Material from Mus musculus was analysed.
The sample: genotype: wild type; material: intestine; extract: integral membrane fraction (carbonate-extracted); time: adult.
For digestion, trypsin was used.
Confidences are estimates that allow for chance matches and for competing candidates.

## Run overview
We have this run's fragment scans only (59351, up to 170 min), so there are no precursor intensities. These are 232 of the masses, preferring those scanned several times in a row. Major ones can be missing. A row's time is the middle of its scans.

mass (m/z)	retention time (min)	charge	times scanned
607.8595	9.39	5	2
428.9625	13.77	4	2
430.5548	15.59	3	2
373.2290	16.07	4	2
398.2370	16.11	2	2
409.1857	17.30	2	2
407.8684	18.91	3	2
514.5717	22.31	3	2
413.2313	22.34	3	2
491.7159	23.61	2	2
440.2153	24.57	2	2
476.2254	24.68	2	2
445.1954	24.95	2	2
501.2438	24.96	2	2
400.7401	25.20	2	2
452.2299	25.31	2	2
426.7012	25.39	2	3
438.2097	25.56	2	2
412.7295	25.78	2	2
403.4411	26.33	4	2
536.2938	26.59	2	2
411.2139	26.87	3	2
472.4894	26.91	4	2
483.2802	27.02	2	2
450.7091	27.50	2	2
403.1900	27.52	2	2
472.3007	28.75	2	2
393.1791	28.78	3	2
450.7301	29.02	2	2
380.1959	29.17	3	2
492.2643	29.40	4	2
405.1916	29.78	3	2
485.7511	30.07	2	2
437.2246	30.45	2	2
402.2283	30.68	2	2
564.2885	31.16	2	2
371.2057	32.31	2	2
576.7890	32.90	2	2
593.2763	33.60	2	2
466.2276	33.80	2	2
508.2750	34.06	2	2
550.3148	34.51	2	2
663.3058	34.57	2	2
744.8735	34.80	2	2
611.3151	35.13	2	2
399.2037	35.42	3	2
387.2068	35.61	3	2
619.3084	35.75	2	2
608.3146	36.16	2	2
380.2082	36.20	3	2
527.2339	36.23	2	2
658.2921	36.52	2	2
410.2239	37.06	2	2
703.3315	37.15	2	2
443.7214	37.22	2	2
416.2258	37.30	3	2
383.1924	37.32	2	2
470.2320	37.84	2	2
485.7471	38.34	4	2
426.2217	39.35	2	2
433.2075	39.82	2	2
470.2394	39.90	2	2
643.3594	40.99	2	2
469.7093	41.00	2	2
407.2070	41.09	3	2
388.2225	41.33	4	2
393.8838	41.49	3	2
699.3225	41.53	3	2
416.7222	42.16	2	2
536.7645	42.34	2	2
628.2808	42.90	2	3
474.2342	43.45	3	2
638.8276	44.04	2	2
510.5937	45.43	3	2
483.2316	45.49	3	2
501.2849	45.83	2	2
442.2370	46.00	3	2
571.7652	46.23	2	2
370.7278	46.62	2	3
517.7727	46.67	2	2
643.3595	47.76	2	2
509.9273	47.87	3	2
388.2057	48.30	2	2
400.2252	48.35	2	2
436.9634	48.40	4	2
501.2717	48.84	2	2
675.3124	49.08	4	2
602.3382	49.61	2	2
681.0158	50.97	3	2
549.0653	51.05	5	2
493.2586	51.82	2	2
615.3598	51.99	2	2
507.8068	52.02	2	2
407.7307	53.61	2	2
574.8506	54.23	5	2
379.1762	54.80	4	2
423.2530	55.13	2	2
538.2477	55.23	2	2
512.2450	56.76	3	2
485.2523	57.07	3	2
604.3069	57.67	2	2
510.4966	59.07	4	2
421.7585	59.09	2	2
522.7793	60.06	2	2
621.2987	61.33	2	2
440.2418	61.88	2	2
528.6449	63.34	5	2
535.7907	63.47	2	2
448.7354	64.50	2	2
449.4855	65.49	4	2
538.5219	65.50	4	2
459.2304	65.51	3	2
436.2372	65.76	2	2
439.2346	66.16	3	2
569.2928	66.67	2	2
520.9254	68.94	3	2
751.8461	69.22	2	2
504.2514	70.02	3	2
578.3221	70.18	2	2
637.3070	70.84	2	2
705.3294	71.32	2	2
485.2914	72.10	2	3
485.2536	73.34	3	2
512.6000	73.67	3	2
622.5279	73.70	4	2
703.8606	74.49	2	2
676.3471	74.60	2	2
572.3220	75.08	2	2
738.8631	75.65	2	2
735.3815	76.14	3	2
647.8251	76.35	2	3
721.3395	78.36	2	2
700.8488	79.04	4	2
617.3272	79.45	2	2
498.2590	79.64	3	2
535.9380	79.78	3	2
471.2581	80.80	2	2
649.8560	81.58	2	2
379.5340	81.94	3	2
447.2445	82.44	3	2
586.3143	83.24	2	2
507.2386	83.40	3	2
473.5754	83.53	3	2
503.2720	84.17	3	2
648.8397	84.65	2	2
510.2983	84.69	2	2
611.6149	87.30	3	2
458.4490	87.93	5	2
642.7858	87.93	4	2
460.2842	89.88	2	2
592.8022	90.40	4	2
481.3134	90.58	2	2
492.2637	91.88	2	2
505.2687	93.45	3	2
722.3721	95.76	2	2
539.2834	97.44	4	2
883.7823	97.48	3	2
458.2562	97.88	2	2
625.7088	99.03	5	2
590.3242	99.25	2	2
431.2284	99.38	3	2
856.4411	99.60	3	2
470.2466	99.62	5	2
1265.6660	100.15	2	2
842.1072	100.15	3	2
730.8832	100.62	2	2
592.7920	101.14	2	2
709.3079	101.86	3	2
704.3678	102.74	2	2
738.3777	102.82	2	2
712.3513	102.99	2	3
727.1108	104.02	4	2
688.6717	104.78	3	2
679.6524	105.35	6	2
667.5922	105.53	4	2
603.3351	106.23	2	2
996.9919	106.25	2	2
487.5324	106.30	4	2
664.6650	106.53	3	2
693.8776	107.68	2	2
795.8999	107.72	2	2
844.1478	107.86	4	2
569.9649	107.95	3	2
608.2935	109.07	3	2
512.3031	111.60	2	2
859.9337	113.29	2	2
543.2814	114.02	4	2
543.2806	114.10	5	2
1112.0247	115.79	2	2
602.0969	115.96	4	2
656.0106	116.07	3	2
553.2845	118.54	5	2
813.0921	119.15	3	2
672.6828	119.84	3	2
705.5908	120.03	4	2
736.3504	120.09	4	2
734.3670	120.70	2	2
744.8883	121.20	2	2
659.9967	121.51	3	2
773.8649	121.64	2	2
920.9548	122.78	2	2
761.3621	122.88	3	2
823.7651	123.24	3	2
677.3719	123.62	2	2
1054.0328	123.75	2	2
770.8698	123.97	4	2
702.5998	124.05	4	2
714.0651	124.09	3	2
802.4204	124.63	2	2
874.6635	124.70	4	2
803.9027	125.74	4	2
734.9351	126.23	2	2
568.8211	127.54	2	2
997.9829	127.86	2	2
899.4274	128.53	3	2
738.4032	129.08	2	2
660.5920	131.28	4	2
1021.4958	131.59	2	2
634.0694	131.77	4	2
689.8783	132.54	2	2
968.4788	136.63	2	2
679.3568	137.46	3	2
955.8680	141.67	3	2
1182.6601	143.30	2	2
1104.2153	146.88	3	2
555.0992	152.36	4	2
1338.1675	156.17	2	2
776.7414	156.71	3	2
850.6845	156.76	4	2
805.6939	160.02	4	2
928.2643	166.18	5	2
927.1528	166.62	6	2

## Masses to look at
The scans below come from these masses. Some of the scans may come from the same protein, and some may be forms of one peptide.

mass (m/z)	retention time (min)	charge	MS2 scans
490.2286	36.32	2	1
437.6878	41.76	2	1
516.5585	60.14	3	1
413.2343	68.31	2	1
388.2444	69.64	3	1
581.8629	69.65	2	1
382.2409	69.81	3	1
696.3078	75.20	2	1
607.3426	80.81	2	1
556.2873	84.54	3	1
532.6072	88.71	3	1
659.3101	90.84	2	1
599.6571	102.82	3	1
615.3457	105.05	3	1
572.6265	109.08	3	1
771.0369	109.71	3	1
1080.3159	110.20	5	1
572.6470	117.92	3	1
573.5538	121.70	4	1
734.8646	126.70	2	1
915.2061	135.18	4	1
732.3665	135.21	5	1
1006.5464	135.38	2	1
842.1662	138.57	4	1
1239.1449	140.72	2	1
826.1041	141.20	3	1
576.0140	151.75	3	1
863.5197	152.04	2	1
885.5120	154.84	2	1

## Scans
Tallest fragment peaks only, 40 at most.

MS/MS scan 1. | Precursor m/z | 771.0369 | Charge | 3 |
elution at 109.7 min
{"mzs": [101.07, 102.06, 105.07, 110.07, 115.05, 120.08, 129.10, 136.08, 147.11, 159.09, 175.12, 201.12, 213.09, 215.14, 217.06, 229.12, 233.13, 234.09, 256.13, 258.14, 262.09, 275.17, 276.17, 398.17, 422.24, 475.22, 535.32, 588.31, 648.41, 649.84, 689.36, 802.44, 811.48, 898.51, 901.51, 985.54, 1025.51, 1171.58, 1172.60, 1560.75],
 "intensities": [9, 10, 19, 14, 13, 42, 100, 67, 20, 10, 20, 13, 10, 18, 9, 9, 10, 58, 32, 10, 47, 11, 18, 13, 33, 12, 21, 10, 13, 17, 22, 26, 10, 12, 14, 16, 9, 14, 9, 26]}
Explained peaks:
129.10 → y1-H2O
136.08 → imm Y
234.09 → a2
262.09 → b2
120.08 → imm F
422.24 → y3
1560.75 → y13
535.32 → y4
147.11 → y1
276.17 → FK internal
985.54 → y8
1171.58 → y10
648.41 → y5
898.51 → y7
275.17 → y2
258.14 → y2-NH3
102.06 → imm E
811.48 → y6
1025.51 → y17++
101.07 → imm Q
Likeliest peptide: SC[Propionamide]VDFKPYEGESSYIIFQK, 75%; alternatively other, 25%

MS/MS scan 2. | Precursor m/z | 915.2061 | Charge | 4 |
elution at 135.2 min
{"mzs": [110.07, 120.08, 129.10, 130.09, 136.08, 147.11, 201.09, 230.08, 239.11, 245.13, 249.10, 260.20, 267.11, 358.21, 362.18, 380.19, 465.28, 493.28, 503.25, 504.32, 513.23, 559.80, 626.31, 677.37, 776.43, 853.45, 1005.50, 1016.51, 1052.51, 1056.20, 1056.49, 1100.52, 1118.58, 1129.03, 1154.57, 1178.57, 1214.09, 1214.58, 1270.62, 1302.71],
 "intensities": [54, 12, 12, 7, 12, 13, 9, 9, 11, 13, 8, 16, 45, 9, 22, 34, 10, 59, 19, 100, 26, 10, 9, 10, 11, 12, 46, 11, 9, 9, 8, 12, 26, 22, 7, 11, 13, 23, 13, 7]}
Explained peaks:
504.32 → y4
493.28 → b4
110.07 → imm H
1005.50 → b9
267.11 → b2
380.19 → b3
1118.58 → b10
513.23 → PSVND internal
362.18 → b3-H2O
1129.03 → y19++
503.25 → b9++
260.20 → y2
245.13 → PF internal
147.11 → y1
1270.62 → y22++
120.08 → imm F
853.45 → y7
129.10 → y1-H2O
136.08 → imm Y
1100.52 → y18++
776.43 → b7
1178.57 → y20++
1016.51 → y8
239.11 → a2
559.80 → b10++
465.28 → a4
677.37 → b6
358.21 → PFL internal
230.08 → ND internal
626.31 → PSVNDI internal
249.10 → b2-H2O
130.09 → y1-NH3
1302.71 → b12
Likeliest peptide: HELLPSVNDIIAVGPTHFYATNDHYFSDPFLK, 99%

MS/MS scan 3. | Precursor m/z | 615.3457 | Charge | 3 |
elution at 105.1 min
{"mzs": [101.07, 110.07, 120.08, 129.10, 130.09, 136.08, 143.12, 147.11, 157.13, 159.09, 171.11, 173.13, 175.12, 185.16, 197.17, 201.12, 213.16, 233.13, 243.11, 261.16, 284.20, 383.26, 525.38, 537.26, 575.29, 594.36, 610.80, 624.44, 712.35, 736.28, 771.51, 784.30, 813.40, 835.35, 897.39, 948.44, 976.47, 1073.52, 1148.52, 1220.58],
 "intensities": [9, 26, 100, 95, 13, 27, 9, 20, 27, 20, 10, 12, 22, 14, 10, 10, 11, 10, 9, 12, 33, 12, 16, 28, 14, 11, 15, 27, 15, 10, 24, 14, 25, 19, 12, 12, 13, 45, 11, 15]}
Explained peaks:
120.08 → imm F
129.10 → y1-H2O
1073.52 → y8
284.20 → LGL internal
537.26 → y8++
136.08 → imm Y
624.44 → b6
110.07 → imm H
813.40 → y6
771.51 → b7
147.11 → y1
159.09 → imm W
525.38 → b5
1220.58 → y9
712.35 → y5
610.80 → y9++
575.29 → y4
185.16 → LV-CO internal
130.09 → y1-NH3
976.47 → y7
383.26 → GLLV internal
213.16 → LV internal
171.11 → LG internal
243.11 → QN internal
143.12 → LG-CO internal
101.07 → imm Q
Likeliest peptide: KLGLLVFPYTHQNWK, 99%

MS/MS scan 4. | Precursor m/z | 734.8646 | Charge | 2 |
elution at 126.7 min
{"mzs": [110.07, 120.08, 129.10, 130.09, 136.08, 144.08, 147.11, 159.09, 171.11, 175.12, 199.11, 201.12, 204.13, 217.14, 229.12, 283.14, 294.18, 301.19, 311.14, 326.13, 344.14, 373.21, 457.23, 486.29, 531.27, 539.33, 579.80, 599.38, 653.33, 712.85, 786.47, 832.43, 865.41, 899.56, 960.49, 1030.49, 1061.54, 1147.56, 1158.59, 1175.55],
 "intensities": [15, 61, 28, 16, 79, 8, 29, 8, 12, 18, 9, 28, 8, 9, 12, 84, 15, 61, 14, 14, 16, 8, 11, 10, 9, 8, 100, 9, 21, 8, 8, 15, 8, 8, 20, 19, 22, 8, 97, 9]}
Explained peaks: no assignments
Likeliest peptide: no confident match
Several fragments fit a peptide of similar m/z: EVDILISTALIPGK, charge 2, m/z 734.93; its peaks: y1 147.11, y2 204.13, b2 229.12, y3 301.19, b3 344.14, b4 457.23, y8 786.47, y9 899.56

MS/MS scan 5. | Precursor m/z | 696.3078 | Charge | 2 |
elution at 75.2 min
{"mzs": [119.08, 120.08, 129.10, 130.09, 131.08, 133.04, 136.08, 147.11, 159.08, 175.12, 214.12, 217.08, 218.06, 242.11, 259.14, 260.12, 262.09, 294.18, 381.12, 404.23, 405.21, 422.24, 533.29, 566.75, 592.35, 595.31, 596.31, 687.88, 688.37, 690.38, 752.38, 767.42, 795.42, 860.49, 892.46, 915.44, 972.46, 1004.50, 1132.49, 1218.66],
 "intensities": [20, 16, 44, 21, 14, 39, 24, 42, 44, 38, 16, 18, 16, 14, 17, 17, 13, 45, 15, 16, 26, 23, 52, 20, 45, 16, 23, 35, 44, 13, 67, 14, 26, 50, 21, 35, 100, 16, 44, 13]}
Explained peaks:
972.46 → y8
752.38 → y6
294.18 → y2
592.35 → y5
159.08 → b2
1132.49 → y9
129.10 → y1-H2O
147.11 → y1
133.04 → imm C(cam)
915.44 → y7
405.21 → y3-NH3
136.08 → imm Y
422.24 → y3
130.09 → y1-NH3
566.75 → y9++
260.12 → b3
120.08 → imm F
218.06 → C[Carbamidomethyl]G internal
404.23 → y3-H2O
381.12 → C[Carbamidomethyl]GY internal
131.08 → a2
242.11 → b3-H2O
262.09 → TC[Carbamidomethyl] internal
Likeliest peptide: TGTC[Carbamidomethyl]GYC[Carbamidomethyl]GLQFK, 99%

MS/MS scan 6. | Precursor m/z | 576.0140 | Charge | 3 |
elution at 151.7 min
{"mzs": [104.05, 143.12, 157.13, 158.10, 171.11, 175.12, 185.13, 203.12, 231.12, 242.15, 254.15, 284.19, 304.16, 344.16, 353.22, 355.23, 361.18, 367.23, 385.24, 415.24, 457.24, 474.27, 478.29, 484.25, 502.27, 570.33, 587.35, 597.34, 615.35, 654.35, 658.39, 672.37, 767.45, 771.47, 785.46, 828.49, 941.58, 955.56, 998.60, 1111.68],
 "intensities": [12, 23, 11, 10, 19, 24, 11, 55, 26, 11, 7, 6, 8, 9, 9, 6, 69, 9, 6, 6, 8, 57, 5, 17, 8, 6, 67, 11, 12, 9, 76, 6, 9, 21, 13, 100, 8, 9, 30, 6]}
Explained peaks:
828.49 → y8
658.39 → y6
361.18 → y3
587.35 → y5
474.27 → y4
203.12 → a2
998.60 → y10
231.12 → b2
175.12 → y1
143.12 → VA-CO internal
771.47 → y7
171.11 → VA internal
785.46 → b8
104.05 → imm M
615.35 → b6
597.34 → b6-H2O
157.13 → AL-CO internal
185.13 → AL internal
242.15 → GLA internal
344.16 → y3-NH3
955.56 → b10
767.45 → b8-H2O
304.16 → y2
457.24 → y4-NH3
502.27 → b5
941.58 → y9
1111.68 → y11
284.19 → VAL internal
385.24 → ALSL internal
355.23 → IGLA internal
415.24 → b4
Likeliest peptide: MVALSLLGIGLALLGER, 99%

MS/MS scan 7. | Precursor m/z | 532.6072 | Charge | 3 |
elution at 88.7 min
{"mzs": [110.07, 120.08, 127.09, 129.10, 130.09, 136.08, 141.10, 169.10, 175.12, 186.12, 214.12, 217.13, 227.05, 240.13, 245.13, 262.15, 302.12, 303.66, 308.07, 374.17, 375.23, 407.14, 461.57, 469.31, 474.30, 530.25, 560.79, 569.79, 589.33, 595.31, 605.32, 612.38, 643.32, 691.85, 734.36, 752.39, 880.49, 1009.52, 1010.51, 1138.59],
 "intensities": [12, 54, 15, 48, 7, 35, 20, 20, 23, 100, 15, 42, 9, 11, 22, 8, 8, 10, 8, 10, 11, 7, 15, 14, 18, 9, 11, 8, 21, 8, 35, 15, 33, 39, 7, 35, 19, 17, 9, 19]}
Explained peaks:
186.12 → a2
120.08 → imm F
691.85 → y11++
136.08 → imm Y
752.39 → y6
643.32 → y10++
175.12 → y1
245.13 → y2-NH3
589.33 → y5
1138.59 → y9
880.49 → y7
474.30 → y4
1009.52 → y8
214.12 → b2
461.57 → y11+++
560.79 → y9-H2O++
375.23 → y3
374.17 → PFE internal
569.79 → y9++
262.15 → y2
Likeliest peptide: NVPFEEKYDVLSR, 99%

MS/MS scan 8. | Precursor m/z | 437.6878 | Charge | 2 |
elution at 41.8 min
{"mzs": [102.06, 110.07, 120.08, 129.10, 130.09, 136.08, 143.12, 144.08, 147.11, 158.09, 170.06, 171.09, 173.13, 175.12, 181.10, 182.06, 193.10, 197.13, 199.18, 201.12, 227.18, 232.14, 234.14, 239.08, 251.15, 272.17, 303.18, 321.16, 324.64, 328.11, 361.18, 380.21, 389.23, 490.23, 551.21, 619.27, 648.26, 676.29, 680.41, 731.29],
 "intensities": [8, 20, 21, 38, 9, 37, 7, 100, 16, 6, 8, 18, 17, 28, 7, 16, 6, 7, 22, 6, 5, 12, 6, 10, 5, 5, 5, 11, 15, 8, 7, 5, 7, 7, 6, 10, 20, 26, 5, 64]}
Explained peaks: no assignments
Likeliest peptide: no peptide assigned

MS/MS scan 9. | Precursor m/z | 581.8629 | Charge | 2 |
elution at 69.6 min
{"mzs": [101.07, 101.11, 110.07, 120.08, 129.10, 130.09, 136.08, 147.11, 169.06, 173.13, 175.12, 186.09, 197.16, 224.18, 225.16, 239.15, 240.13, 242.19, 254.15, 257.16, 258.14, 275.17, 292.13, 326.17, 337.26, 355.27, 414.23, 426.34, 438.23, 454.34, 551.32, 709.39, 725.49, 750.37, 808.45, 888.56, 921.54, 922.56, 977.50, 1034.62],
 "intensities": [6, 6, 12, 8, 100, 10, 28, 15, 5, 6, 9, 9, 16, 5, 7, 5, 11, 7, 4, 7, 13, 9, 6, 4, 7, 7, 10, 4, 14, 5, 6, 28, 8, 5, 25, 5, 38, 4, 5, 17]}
Explained peaks:
129.10 → y1-H2O
921.54 → y8
136.08 → imm Y
709.39 → y6
808.45 → y7
1034.62 → y9
147.11 → y1
438.23 → y3
258.14 → y2-NH3
130.09 → y1-NH3
275.17 → y2
725.49 → b7
257.16 → y2-H2O
355.27 → b3
337.26 → b3-H2O
242.19 → b2
225.16 → b2-NH3
101.07 → imm Q
292.13 → YQ internal
101.11 → a1
551.32 → y4
888.56 → b8
224.18 → b2-H2O
454.34 → b4
426.34 → a4
Likeliest peptide: KLLVGTLYQK, 99%

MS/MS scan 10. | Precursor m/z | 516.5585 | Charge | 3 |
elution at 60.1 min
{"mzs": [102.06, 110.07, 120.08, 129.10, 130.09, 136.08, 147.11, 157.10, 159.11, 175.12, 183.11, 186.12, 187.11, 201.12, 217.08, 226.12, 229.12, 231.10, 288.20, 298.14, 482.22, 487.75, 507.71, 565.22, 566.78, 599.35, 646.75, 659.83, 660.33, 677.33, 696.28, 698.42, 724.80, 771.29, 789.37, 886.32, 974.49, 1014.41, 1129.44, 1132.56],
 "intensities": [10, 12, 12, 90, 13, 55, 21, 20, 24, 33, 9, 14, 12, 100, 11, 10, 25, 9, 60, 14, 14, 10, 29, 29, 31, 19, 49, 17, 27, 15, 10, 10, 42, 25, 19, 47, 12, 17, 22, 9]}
Explained peaks:
129.10 → a2
136.08 → imm Y
646.75 → y9++
886.32 → y6
724.80 → y11++
175.12 → y1
507.71 → y7++
565.22 → y8++
771.29 → y5
1129.44 → y8
157.10 → b2
1014.41 → y7
482.22 → y3
120.08 → imm F
696.28 → y10++
Likeliest peptide: VGVYDKDC[Propionamide]DC[Carbamidomethyl]FR, 75%; alternatively other, 25%

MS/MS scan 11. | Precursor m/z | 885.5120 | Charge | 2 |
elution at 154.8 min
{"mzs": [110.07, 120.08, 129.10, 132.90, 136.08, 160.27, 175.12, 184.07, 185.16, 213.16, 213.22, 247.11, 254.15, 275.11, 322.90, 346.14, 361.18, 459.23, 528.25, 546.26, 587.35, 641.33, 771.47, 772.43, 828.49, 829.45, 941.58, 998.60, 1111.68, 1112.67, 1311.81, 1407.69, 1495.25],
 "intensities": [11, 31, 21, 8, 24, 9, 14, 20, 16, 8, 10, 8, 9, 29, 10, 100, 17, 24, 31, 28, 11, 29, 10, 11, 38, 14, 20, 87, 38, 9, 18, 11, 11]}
Relative to scan 6, this peptide measures about 43.99 Da heavier. The peaks in common include that scan's y1, y3, y5, y7, y8, y9, y10 and y11. Shifted by that mass: scan 6's b2 to 275.11, b4 to 459.23, b5 to 546.26, b8 to 829.45.
Explained peaks:
346.14 → b3
998.60 → y10
828.49 → y8
1111.68 → y11
528.25 → b5-H2O
275.11 → b2
641.33 → b6-H2O
546.26 → b5
459.23 → b4
941.58 → y9
1311.81 → y13
361.18 → y3
175.12 → y1
829.45 → b8
772.43 → b7
587.35 → y5
771.47 → y7
247.11 → a2
Likeliest peptide: [Formyl]-M[Oxidation]VALSLLGIGLALLGER, 85%; alternatively other, 15%

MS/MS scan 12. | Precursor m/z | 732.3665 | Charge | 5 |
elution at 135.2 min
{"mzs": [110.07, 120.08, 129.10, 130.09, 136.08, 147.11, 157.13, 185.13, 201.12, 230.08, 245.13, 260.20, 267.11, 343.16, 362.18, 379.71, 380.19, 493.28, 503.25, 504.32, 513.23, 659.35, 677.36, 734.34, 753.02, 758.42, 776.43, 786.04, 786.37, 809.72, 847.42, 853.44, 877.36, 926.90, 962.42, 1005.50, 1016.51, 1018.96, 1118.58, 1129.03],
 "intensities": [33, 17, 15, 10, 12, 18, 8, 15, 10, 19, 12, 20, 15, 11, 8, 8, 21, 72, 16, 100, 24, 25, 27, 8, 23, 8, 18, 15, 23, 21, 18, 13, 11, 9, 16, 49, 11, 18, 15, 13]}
Same neutral mass as scan 2, in a different charge state and at about the same time. The peaks in common include scan 2's b9++, b10, y1, y2, y4, y7, y8 and y19++.
Explained peaks:
504.32 → y4
493.28 → b4
1005.50 → b9
110.07 → imm H
677.36 → b6
659.35 → b6-H2O
513.23 → PSVND internal
786.37 → y20+++ M+1
753.02 → y19+++
380.19 → b3
809.72 → y21+++
260.20 → y2
230.08 → ND internal
147.11 → y1
847.42 → y22+++
776.43 → b7
120.08 → imm F
503.25 → b9++
267.11 → b2
1118.58 → b10
129.10 → y1-H2O
786.04 → y20+++
185.13 → IA internal
853.44 → y7
1129.03 → y19++
245.13 → PF internal
136.08 → imm Y
343.16 → NDI internal
1016.51 → y8
130.09 → y1-NH3
157.13 → IA-CO internal
758.42 → b7-H2O
362.18 → b3-H2O
379.71 → b7-H2O++
Likeliest peptide: HELLPSVNDIIAVGPTHFYATNDHYFSDPFLK, 90%

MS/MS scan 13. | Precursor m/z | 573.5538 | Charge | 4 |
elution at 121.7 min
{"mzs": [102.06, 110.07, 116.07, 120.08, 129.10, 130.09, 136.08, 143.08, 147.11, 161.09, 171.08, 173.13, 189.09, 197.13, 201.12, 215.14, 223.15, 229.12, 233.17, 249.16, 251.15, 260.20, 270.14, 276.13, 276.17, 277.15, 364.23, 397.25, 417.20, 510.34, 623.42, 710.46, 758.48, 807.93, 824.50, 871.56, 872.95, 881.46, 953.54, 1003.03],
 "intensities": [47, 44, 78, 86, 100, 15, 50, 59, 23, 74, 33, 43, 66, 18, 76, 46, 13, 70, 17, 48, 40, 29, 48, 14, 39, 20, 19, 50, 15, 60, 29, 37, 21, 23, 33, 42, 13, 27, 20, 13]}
Explained peaks:
129.10 → y1-H2O
120.08 → imm F
201.12 → TV internal
161.09 → a2
229.12 → VE internal
189.09 → b2
510.34 → y4
397.25 → y3
270.14 → b3-H2O
102.06 → imm E
110.07 → imm H
173.13 → TV-CO internal
251.15 → LH internal
276.17 → FK internal
710.46 → y6
824.50 → y7
171.08 → b2-H2O
260.20 → y2
623.42 → y5
881.46 → y14++
807.93 → y13++
147.11 → y1
953.54 → y8
364.23 → LLH internal
417.20 → b4
130.09 → y1-NH3
276.13 → FQ internal
223.15 → LH-CO internal
872.95 → y14-NH3++
Likeliest peptide: STVEIFKFQEEENSLLHLK, 99%

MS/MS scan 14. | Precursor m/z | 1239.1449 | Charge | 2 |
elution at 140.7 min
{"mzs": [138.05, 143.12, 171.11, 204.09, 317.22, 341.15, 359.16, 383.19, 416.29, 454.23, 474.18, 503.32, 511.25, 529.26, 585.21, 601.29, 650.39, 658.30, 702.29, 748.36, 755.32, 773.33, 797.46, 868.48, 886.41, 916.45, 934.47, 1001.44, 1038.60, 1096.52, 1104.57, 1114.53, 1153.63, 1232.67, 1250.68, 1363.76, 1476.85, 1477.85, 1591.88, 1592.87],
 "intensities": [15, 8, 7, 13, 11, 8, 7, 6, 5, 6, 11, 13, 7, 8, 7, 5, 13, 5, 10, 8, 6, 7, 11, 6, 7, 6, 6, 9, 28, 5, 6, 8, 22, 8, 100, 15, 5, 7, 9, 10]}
Explained peaks:
1250.68 → y12
1038.60 → y10
1153.63 → y11
1363.76 → y13
650.39 → y6
503.32 → y5
317.22 → y3
797.46 → y7
1592.87 → y15 M+1
1001.44 → b10
1591.88 → y15
1232.67 → y12-H2O
143.12 → a2
1114.53 → b11
529.26 → b6
886.41 → b9
773.33 → b8
1477.85 → y14 M+1
171.11 → b2
511.25 → b6-H2O
359.16 → ETGA internal
755.32 → b8-H2O
454.23 → PN[Deamidated]GLA internal
383.19 → b4-H2O
1096.52 → b11-H2O
658.30 → b7
1476.85 → y14
416.29 → y4
Likeliest peptide: GIETGAEDIDILPN[Deamidated]GLAFFSVGLK, 99%

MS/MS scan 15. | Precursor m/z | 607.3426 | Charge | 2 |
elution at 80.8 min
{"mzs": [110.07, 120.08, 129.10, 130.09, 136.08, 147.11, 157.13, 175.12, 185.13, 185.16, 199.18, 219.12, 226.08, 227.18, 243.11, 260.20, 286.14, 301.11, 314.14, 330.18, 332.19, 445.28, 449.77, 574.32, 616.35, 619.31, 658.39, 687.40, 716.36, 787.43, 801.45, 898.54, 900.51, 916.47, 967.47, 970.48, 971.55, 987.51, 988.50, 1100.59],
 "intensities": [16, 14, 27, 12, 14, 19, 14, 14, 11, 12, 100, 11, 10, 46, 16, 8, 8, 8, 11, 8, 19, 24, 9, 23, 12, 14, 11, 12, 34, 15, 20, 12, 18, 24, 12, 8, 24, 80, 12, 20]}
Explained peaks:
199.18 → a2
987.51 → y9
227.18 → b2
129.10 → y1-H2O
445.28 → y4
916.47 → y8
574.32 → y5
1100.59 → y10
801.45 → y7
332.19 → y3
147.11 → y1
157.13 → LA-CO internal
130.09 → y1-NH3
687.40 → y6
185.13 → LA internal
301.11 → ADN internal
970.48 → y9-NH3
Likeliest peptide: ILADNLELNAK, 99%

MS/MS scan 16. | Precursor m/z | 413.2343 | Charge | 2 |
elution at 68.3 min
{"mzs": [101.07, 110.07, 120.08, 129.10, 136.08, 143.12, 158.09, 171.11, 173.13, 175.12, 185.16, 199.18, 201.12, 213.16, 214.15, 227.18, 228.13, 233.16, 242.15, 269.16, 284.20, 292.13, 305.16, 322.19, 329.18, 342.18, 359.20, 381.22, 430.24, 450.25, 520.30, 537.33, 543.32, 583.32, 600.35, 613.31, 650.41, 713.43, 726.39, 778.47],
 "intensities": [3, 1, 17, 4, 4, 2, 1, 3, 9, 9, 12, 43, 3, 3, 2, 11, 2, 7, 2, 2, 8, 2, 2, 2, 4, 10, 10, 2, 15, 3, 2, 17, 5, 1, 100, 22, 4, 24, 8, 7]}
Explained peaks: no assignments
Likeliest peptide: unknown
Several fragments fit a peptide of similar m/z: ILGLAPSR, charge 2, m/z 413.76; its peaks: y1 175.12, b2 227.18, b3 284.20, y3 359.20, y4 430.24, y5 543.32, y6 600.35, y7 713.43

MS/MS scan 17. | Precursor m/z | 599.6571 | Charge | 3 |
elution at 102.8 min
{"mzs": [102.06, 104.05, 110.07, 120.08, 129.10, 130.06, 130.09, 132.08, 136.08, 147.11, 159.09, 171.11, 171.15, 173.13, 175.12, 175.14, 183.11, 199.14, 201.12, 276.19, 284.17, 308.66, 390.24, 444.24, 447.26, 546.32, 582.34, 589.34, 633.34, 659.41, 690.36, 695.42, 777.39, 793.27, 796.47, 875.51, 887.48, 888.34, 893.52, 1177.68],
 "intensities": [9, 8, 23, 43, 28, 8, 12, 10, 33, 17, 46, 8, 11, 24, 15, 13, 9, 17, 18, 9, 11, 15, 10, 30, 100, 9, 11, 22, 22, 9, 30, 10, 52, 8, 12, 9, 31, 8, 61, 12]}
Explained peaks:
447.26 → y8++
893.52 → y8
690.36 → y13-NH3++
129.10 → y1-H2O
173.13 → a2
110.07 → imm H
201.12 → b2
147.11 → y1
796.47 → y7
130.09 → y1-NH3
284.17 → y2
582.34 → y5
695.42 → y6
183.11 → b2-H2O
875.51 → y8-H2O
104.05 → imm M
Likeliest peptide: LSTVDMTGVPTLANLHK, 90%

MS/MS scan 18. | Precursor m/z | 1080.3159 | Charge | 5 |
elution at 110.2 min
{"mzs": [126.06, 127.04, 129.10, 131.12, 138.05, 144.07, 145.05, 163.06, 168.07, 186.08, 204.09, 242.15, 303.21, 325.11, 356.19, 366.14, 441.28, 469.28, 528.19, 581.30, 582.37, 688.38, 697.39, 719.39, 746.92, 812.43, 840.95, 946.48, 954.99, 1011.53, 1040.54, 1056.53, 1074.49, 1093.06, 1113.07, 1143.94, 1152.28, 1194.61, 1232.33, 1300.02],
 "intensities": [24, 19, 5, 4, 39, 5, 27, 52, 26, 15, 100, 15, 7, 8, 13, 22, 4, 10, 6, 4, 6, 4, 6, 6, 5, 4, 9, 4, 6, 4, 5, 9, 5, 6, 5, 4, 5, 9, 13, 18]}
Explained peaks:
204.09 → ox HexNAc
138.05 → ox HexNAc fragment
168.07 → ox HexNAc-2H2O
366.14 → ox HexHexNAc
1300.02 → Y1+++
242.15 → b2
186.08 → ox HexNAc-H2O
1232.33 → Y0+++
356.19 → b3
469.28 → b4
1194.61 → y33+++
840.95 → y16++
303.21 → y2
697.39 → b13-H2O++
719.39 → y13++
1093.06 → y20++
954.99 → y18++
528.19 → ox Hex2HexNAc
582.37 → b5
746.92 → b14-H2O++
144.07 → ox HexNAc fragment
129.10 → y1-H2O
946.48 → y18-NH3++
441.28 → a4
1011.53 → y19++
812.43 → y15++
581.30 → y4
Likeliest peptide: IQNILSEKPSVTTVYINN[Glycan:HexNAc2Hex8]GSVLQGSSVATIYDRK, 90%

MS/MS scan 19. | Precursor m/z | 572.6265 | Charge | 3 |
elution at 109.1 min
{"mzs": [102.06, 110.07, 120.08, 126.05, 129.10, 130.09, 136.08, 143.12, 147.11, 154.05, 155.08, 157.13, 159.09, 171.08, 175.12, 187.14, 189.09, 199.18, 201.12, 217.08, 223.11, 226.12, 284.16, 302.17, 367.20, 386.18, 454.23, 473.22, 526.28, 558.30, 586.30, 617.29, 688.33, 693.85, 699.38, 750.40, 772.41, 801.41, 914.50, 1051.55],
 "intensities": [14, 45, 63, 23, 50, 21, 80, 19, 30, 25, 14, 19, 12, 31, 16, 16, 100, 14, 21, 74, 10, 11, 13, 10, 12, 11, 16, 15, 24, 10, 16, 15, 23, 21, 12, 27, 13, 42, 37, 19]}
Explained peaks:
189.09 → a2
136.08 → imm Y
217.08 → b2
120.08 → imm F
129.10 → y1-H2O
110.07 → imm H
801.41 → y7
914.50 → y8
147.11 → y1
750.40 → y13++
526.28 → y9++
688.33 → y6
201.12 → LS internal
693.85 → y12++
130.09 → y1-NH3
1051.55 → y9
454.23 → y4
617.29 → y5
473.22 → STFH internal
102.06 → imm E
367.20 → y3
386.18 → TFH internal
302.17 → a3
Likeliest peptide: SELSTFHLLAYSGYK, 99%

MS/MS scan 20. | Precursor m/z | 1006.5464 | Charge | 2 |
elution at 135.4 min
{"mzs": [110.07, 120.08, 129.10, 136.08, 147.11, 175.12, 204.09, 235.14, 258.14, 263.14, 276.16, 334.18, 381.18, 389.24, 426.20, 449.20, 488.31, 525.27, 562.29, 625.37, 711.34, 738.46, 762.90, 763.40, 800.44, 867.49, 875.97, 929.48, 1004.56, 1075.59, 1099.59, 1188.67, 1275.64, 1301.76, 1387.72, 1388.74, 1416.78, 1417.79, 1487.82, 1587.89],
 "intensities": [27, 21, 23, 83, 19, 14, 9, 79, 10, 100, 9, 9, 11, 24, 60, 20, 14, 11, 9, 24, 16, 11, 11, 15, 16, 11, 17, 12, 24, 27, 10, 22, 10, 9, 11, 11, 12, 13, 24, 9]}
Explained peaks:
263.14 → b2
136.08 → imm Y
235.14 → a2
426.20 → b3
110.07 → imm H
1075.59 → y9
389.24 → y3
1487.82 → y13
625.37 → y5
1004.56 → y8
129.10 → y1-H2O
1188.67 → y10
449.20 → YVAD internal
147.11 → y1
711.34 → b6
763.40 → b13++ M+1
488.31 → y4
1417.79 → y12 M+1
1416.78 → y12
762.90 → b13++
525.27 → b4
738.46 → y6
1387.72 → b12
867.49 → y7
258.14 → y2-H2O
1301.76 → y11
276.16 → y2
334.18 → YVA internal
Likeliest peptide: YVYVADILAHEIHVLEK, 99%

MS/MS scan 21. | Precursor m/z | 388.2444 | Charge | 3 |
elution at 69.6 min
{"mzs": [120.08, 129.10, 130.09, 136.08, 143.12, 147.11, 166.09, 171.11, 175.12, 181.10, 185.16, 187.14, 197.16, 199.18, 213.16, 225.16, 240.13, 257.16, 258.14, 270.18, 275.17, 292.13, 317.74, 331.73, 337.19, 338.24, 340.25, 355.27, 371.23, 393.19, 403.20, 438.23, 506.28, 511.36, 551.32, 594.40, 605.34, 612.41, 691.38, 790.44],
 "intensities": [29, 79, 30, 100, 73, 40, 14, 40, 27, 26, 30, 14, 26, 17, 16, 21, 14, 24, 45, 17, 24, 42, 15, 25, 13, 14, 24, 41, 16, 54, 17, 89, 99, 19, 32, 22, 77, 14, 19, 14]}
The same neutral mass as scan 9, in a different charge state and at about the same time. The peaks in common include scan 9's b3, y1, y2, y3 and y4.
Explained peaks:
136.08 → imm Y
438.23 → y3
129.10 → y1-H2O
258.14 → y2-NH3
355.27 → b3
147.11 → y1
551.32 → y4
130.09 → y1-NH3
257.16 → y2-H2O
275.17 → y2
594.40 → b6-H2O
225.16 → b2-NH3
511.36 → b5
691.38 → y6-H2O
270.18 → LVG internal
371.23 → LVGT internal
338.24 → b3-NH3
790.44 → y7-H2O
612.41 → b6
Likeliest peptide: KLLVGTLYQK, 99%

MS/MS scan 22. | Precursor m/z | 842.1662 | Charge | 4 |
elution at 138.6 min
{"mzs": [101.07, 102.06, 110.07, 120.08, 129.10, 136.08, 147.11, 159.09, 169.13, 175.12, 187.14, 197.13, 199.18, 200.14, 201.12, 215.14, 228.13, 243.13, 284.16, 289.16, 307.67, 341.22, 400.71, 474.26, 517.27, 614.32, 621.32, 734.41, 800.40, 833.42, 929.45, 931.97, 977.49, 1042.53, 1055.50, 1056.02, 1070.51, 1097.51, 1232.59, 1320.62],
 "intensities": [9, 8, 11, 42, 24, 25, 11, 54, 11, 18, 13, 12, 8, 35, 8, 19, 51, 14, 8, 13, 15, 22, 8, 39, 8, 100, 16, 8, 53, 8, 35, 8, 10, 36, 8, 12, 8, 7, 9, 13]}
Explained peaks:
614.32 → y5
159.09 → imm W
800.40 → y6
120.08 → imm F
1042.53 → y8
929.45 → y7
136.08 → imm Y
215.14 → b2
175.12 → y1
307.67 → y5++
243.13 → LE internal
289.16 → y2
187.14 → a2
197.13 → b2-H2O
110.07 → imm H
400.71 → y6++
102.06 → imm E
517.27 → y4
284.16 → b3-H2O
1055.50 → y18-H2O++
1070.51 → b20++
1097.51 → b21-NH3++
Likeliest peptide: ITSNSGFLGLTFHLYSGDNDAILEWPVENR, 90%

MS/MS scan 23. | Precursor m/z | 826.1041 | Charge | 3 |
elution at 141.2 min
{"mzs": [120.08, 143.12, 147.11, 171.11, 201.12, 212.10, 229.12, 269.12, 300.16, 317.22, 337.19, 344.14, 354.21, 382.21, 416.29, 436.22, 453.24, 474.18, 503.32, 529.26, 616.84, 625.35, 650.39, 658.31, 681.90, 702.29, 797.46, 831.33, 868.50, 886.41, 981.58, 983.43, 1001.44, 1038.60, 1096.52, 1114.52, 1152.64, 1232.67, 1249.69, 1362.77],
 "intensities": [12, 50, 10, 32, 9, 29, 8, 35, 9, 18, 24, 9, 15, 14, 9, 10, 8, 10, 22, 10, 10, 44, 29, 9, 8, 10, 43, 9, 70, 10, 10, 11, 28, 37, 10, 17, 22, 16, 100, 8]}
Compared with scan 14, this peptide measures about 0.98 Da lighter. Shared peaks include scan 14's b10, b11, y3, y4, y5, y6, y7 and y10. Shifted by that mass: that scan's y11 to 1152.64, y12 to 1249.69, y13 to 1362.77.
Explained peaks:
1249.69 → y12
868.50 → y8
143.12 → a2
625.35 → y12++
797.46 → y7
1038.60 → y10
269.12 → PNG internal
171.11 → b2
650.39 → y6
212.10 → PN internal
1001.44 → b10
503.32 → y5
1152.64 → y11
317.22 → y3
1114.52 → b11
1232.67 → y12-NH3
382.21 → LPNG internal
120.08 → imm F
983.43 → b10-H2O
981.58 → y9
616.84 → y12-NH3++
529.26 → b6
147.11 → y1
1096.52 → b11-H2O
886.41 → b9
416.29 → y4
344.14 → DID internal
300.16 → b3
658.31 → b7
201.12 → DI-CO internal
681.90 → y13++
1362.77 → y13
229.12 → DI internal
453.24 → PNGLA internal
Likeliest peptide: GIETGAEDIDILPNGLAFFSVGLK, 99%

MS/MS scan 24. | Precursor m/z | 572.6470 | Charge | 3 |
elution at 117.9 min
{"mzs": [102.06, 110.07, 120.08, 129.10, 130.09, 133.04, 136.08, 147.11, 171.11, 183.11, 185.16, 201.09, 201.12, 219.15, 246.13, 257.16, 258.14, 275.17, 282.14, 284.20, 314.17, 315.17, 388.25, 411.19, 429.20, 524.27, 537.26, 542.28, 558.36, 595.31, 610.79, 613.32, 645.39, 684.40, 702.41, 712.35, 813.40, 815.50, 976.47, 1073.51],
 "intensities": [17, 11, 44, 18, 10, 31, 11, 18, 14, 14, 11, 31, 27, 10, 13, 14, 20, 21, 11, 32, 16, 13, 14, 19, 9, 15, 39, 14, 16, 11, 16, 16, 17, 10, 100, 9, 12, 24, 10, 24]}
Compared with scan 3, this peptide measures about 128.10 Da lighter. Shared peaks include scan 3's y1, y5, y6, y7, y8, y8++ and y9++.
Explained peaks:
120.08 → imm F
537.26 → y8++
284.20 → b3
1073.51 → y8
147.11 → y1
129.10 → y1-H2O
610.79 → y9++
171.11 → b2
813.40 → y6
136.08 → imm Y
110.07 → imm H
130.09 → y1-NH3
976.47 → y7
712.35 → y5
Likeliest peptide: LGLLVFPYTHQNWK, 99%
Likely interfering peptide: EVAELAEC[Carbamidomethyl]IGSGLIQK, charge 3, m/z 572.97; its peaks: y2 275.17, y3 388.25, b4 429.20, b5 542.28, y5 558.36, b6 613.32, y6 645.39, y7 702.41, y8 815.50

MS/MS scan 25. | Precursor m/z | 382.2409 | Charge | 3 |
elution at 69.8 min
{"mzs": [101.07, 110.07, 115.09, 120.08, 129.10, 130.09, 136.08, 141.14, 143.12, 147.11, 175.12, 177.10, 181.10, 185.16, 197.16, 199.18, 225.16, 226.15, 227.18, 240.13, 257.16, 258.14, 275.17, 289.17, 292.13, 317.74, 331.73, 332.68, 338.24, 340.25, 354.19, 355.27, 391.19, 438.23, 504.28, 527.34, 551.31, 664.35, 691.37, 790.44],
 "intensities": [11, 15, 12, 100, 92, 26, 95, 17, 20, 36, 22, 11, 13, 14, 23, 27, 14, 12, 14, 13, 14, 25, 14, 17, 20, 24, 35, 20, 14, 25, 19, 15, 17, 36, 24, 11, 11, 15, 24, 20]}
Relative to scan 9, this peptide measures about 18.01 Da lighter. Recurring here: scan 9's b3, y1, y2, y3 and y4. Moved by the same mass: scan 9's y6 to 691.37, y7 to 790.44.
Explained peaks:
136.08 → imm Y
129.10 → y1-H2O
438.23 → y3
147.11 → y1
130.09 → y1-NH3
258.14 → y2-NH3
691.37 → y6
790.44 → y7
355.27 → b3
225.16 → b2-NH3
257.16 → y2-H2O
275.17 → y2
338.24 → b3-NH3
240.13 → VGT[Dehydrated] internal
551.31 → y4
101.07 → imm Q
Likeliest peptide: KLLVGT[Dehydrated]LYQK, 85%; alternatively other, 15%

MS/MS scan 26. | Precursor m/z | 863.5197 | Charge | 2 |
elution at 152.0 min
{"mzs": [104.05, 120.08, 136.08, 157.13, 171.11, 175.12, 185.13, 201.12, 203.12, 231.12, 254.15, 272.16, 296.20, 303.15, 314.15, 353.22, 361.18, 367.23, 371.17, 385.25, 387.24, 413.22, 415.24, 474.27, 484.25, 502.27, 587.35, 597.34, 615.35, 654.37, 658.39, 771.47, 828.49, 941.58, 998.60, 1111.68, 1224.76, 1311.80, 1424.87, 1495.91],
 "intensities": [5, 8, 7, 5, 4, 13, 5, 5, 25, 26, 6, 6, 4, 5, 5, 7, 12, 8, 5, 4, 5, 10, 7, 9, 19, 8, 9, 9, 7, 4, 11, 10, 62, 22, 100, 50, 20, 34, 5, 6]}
The same neutral mass as scan 6, at another charge and at about the same time. Recurring here: that scan's y4, y5, y6, y7, y8, y9, y10 and y11.
Explained peaks:
998.60 → y10
828.49 → y8
1111.68 → y11
1311.80 → y13
231.12 → b2
203.12 → a2
941.58 → y9
1224.76 → y12
484.25 → b5-H2O
175.12 → y1
361.18 → y3
658.39 → y6
771.47 → y7
587.35 → y5
597.34 → b6-H2O
474.27 → y4
502.27 → b5
615.35 → b6
415.24 → b4
1495.91 → y15
272.16 → ALS internal
254.15 → ALS-H2O internal
201.12 → LS internal
157.13 → AL-CO internal
387.24 → a4
104.05 → imm M
1424.87 → y14
185.13 → AL internal
385.25 → ALSL internal
171.11 → VA internal
Likeliest peptide: MVALSLLGIGLALLGER, 99%

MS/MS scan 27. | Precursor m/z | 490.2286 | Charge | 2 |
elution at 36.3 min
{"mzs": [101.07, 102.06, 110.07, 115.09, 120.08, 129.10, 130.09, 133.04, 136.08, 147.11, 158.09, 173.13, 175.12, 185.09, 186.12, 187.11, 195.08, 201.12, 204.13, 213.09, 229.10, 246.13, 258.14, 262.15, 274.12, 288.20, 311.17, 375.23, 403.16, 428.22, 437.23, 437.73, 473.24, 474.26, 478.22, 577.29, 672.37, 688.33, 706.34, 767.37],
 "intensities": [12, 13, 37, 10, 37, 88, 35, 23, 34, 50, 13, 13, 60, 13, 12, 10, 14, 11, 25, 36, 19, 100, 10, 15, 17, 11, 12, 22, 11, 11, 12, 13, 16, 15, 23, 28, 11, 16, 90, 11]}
Explained peaks:
246.13 → a2
706.34 → y6
175.12 → y1
133.04 → a1
274.12 → b2
688.33 → y6-H2O
262.15 → y2
158.09 → y1-NH3
102.06 → imm E
Likeliest peptide: C[Carbamidomethyl]IDEISSR, 20%; alternatively C[Carbamidomethyl]IEDISSR, 5%; alternatively other, 75%
Two adjacent residues could be the other way round.

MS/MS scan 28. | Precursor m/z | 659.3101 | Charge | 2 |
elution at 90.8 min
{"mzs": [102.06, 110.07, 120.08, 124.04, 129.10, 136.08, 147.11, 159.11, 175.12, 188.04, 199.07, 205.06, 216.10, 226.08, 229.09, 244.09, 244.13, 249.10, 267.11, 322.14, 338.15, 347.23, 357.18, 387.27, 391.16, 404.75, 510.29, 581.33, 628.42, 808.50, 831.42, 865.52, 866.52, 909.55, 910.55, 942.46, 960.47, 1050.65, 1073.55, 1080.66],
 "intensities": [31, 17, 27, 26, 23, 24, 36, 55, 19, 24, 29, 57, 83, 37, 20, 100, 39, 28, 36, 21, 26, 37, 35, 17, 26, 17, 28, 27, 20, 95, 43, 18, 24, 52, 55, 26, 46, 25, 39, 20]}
Explained peaks:
147.11 → y1
102.06 → imm E
120.08 → imm F
942.46 → y8
136.08 → imm Y
129.10 → y1-H2O
229.09 → b2
Likeliest peptide: NNFEADAYFVK, 90%

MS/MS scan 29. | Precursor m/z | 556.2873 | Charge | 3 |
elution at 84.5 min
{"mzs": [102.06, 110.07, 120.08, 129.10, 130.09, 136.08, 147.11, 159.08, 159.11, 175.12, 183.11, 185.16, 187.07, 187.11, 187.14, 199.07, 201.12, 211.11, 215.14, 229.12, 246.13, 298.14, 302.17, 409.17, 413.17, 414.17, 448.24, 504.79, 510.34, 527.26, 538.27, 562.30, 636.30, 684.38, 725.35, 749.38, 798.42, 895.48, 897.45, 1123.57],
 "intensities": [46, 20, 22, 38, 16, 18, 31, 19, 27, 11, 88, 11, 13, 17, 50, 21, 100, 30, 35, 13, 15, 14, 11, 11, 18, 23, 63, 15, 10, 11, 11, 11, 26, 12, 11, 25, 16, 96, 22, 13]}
Explained peaks:
201.12 → a2
895.48 → y7
448.24 → y7++
187.14 → y3++
102.06 → a1
129.10 → y1-H2O
147.11 → y1
211.11 → b2-H2O
159.11 → SV-CO internal
749.38 → PNC[Propionamide]HLI internal
110.07 → imm H
187.11 → SV internal
798.42 → y6
130.09 → y1-NH3
504.79 → y8++
229.12 → b2
684.38 → y5
562.30 → y9++
510.34 → y4
Likeliest peptide: EVESVDLPNC[Propionamide]HLIK, 90%

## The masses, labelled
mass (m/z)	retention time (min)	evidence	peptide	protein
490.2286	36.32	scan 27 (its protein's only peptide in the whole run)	C[Carbamidomethyl]IDEISSR (only a guess)	Odf1, if the peptide is right (rests on one peptide)
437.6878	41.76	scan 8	unknown	-
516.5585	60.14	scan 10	VGVYDKDC[Propionamide]DC[Carbamidomethyl]FR (uncertain)	Mep1a, if the peptide is right
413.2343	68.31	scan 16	unknown	-
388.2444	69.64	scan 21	KLLVGTLYQK	Pon2
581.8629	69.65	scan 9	KLLVGTLYQK	Pon2
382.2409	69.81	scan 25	KLLVGT[Dehydrated]LYQK	Pon2
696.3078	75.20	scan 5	TGTC[Carbamidomethyl]GYC[Carbamidomethyl]GLQFK	Ndufs6
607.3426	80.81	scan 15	ILADNLELNAK	Mep1a
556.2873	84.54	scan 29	EVESVDLPNC[Propionamide]HLIK	Pon2
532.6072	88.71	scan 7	NVPFEEKYDVLSR	Mppe1
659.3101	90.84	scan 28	NNFEADAYFVK	Itfg1
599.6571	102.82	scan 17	LSTVDMTGVPTLANLHK	Ptpmt1
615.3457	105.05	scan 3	KLGLLVFPYTHQNWK	Yif1a
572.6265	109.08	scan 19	SELSTFHLLAYSGYK	Yif1a
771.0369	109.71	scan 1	SC[Propionamide]VDFKPYEGESSYIIFQK (uncertain)	Mep1a, if the peptide is right
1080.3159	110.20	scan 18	IQNILSEKPSVTTVYINN[Glycan:HexNAc2Hex8]GSVLQGSSVATIYDRK	Pon2
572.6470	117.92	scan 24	LGLLVFPYTHQNWK	Yif1a
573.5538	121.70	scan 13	STVEIFKFQEEENSLLHLK	Pon2
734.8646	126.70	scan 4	unknown	-
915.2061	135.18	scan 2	HELLPSVNDIIAVGPTHFYATNDHYFSDPFLK	Pon2
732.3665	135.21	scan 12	HELLPSVNDIIAVGPTHFYATNDHYFSDPFLK	Pon2
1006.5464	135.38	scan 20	YVYVADILAHEIHVLEK	Pon2
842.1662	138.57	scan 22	ITSNSGFLGLTFHLYSGDNDAILEWPVENR	Mep1a
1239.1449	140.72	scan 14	GIETGAEDIDILPN[Deamidated]GLAFFSVGLK	Pon2
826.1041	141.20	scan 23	GIETGAEDIDILPNGLAFFSVGLK	Pon2
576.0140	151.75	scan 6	MVALSLLGIGLALLGER	Pon2
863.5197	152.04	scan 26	MVALSLLGIGLALLGER	Pon2
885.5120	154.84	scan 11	[Formyl]-M[Oxidation]VALSLLGIGLALLGER	Pon2

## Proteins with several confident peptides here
- Scans 2, 6, 9, 11, 12, 13, 14, 18, 20, 21, 23, 25, 26 and 29: 8 peptides of Serum paraoxonase/arylesterase 2 (Pon2, Q62086). These scans cover residues 4-20, 33-70, 138-156, 160-191, 233-249 and 306-348 of its 354 residues.
- Scans 3, 19 and 24: 3 peptides of Protein YIF1A (Yif1a, Q91XB7). These scans cover residues 105-119 and 197-211 of its 293 residues.
- Scans 15 and 22: 2 peptides of Meprin A subunit alpha (Mep1a, P28825). These scans cover residues 81-91 and 476-505 of its 747 residues. Scans 1 and 10 may belong here too.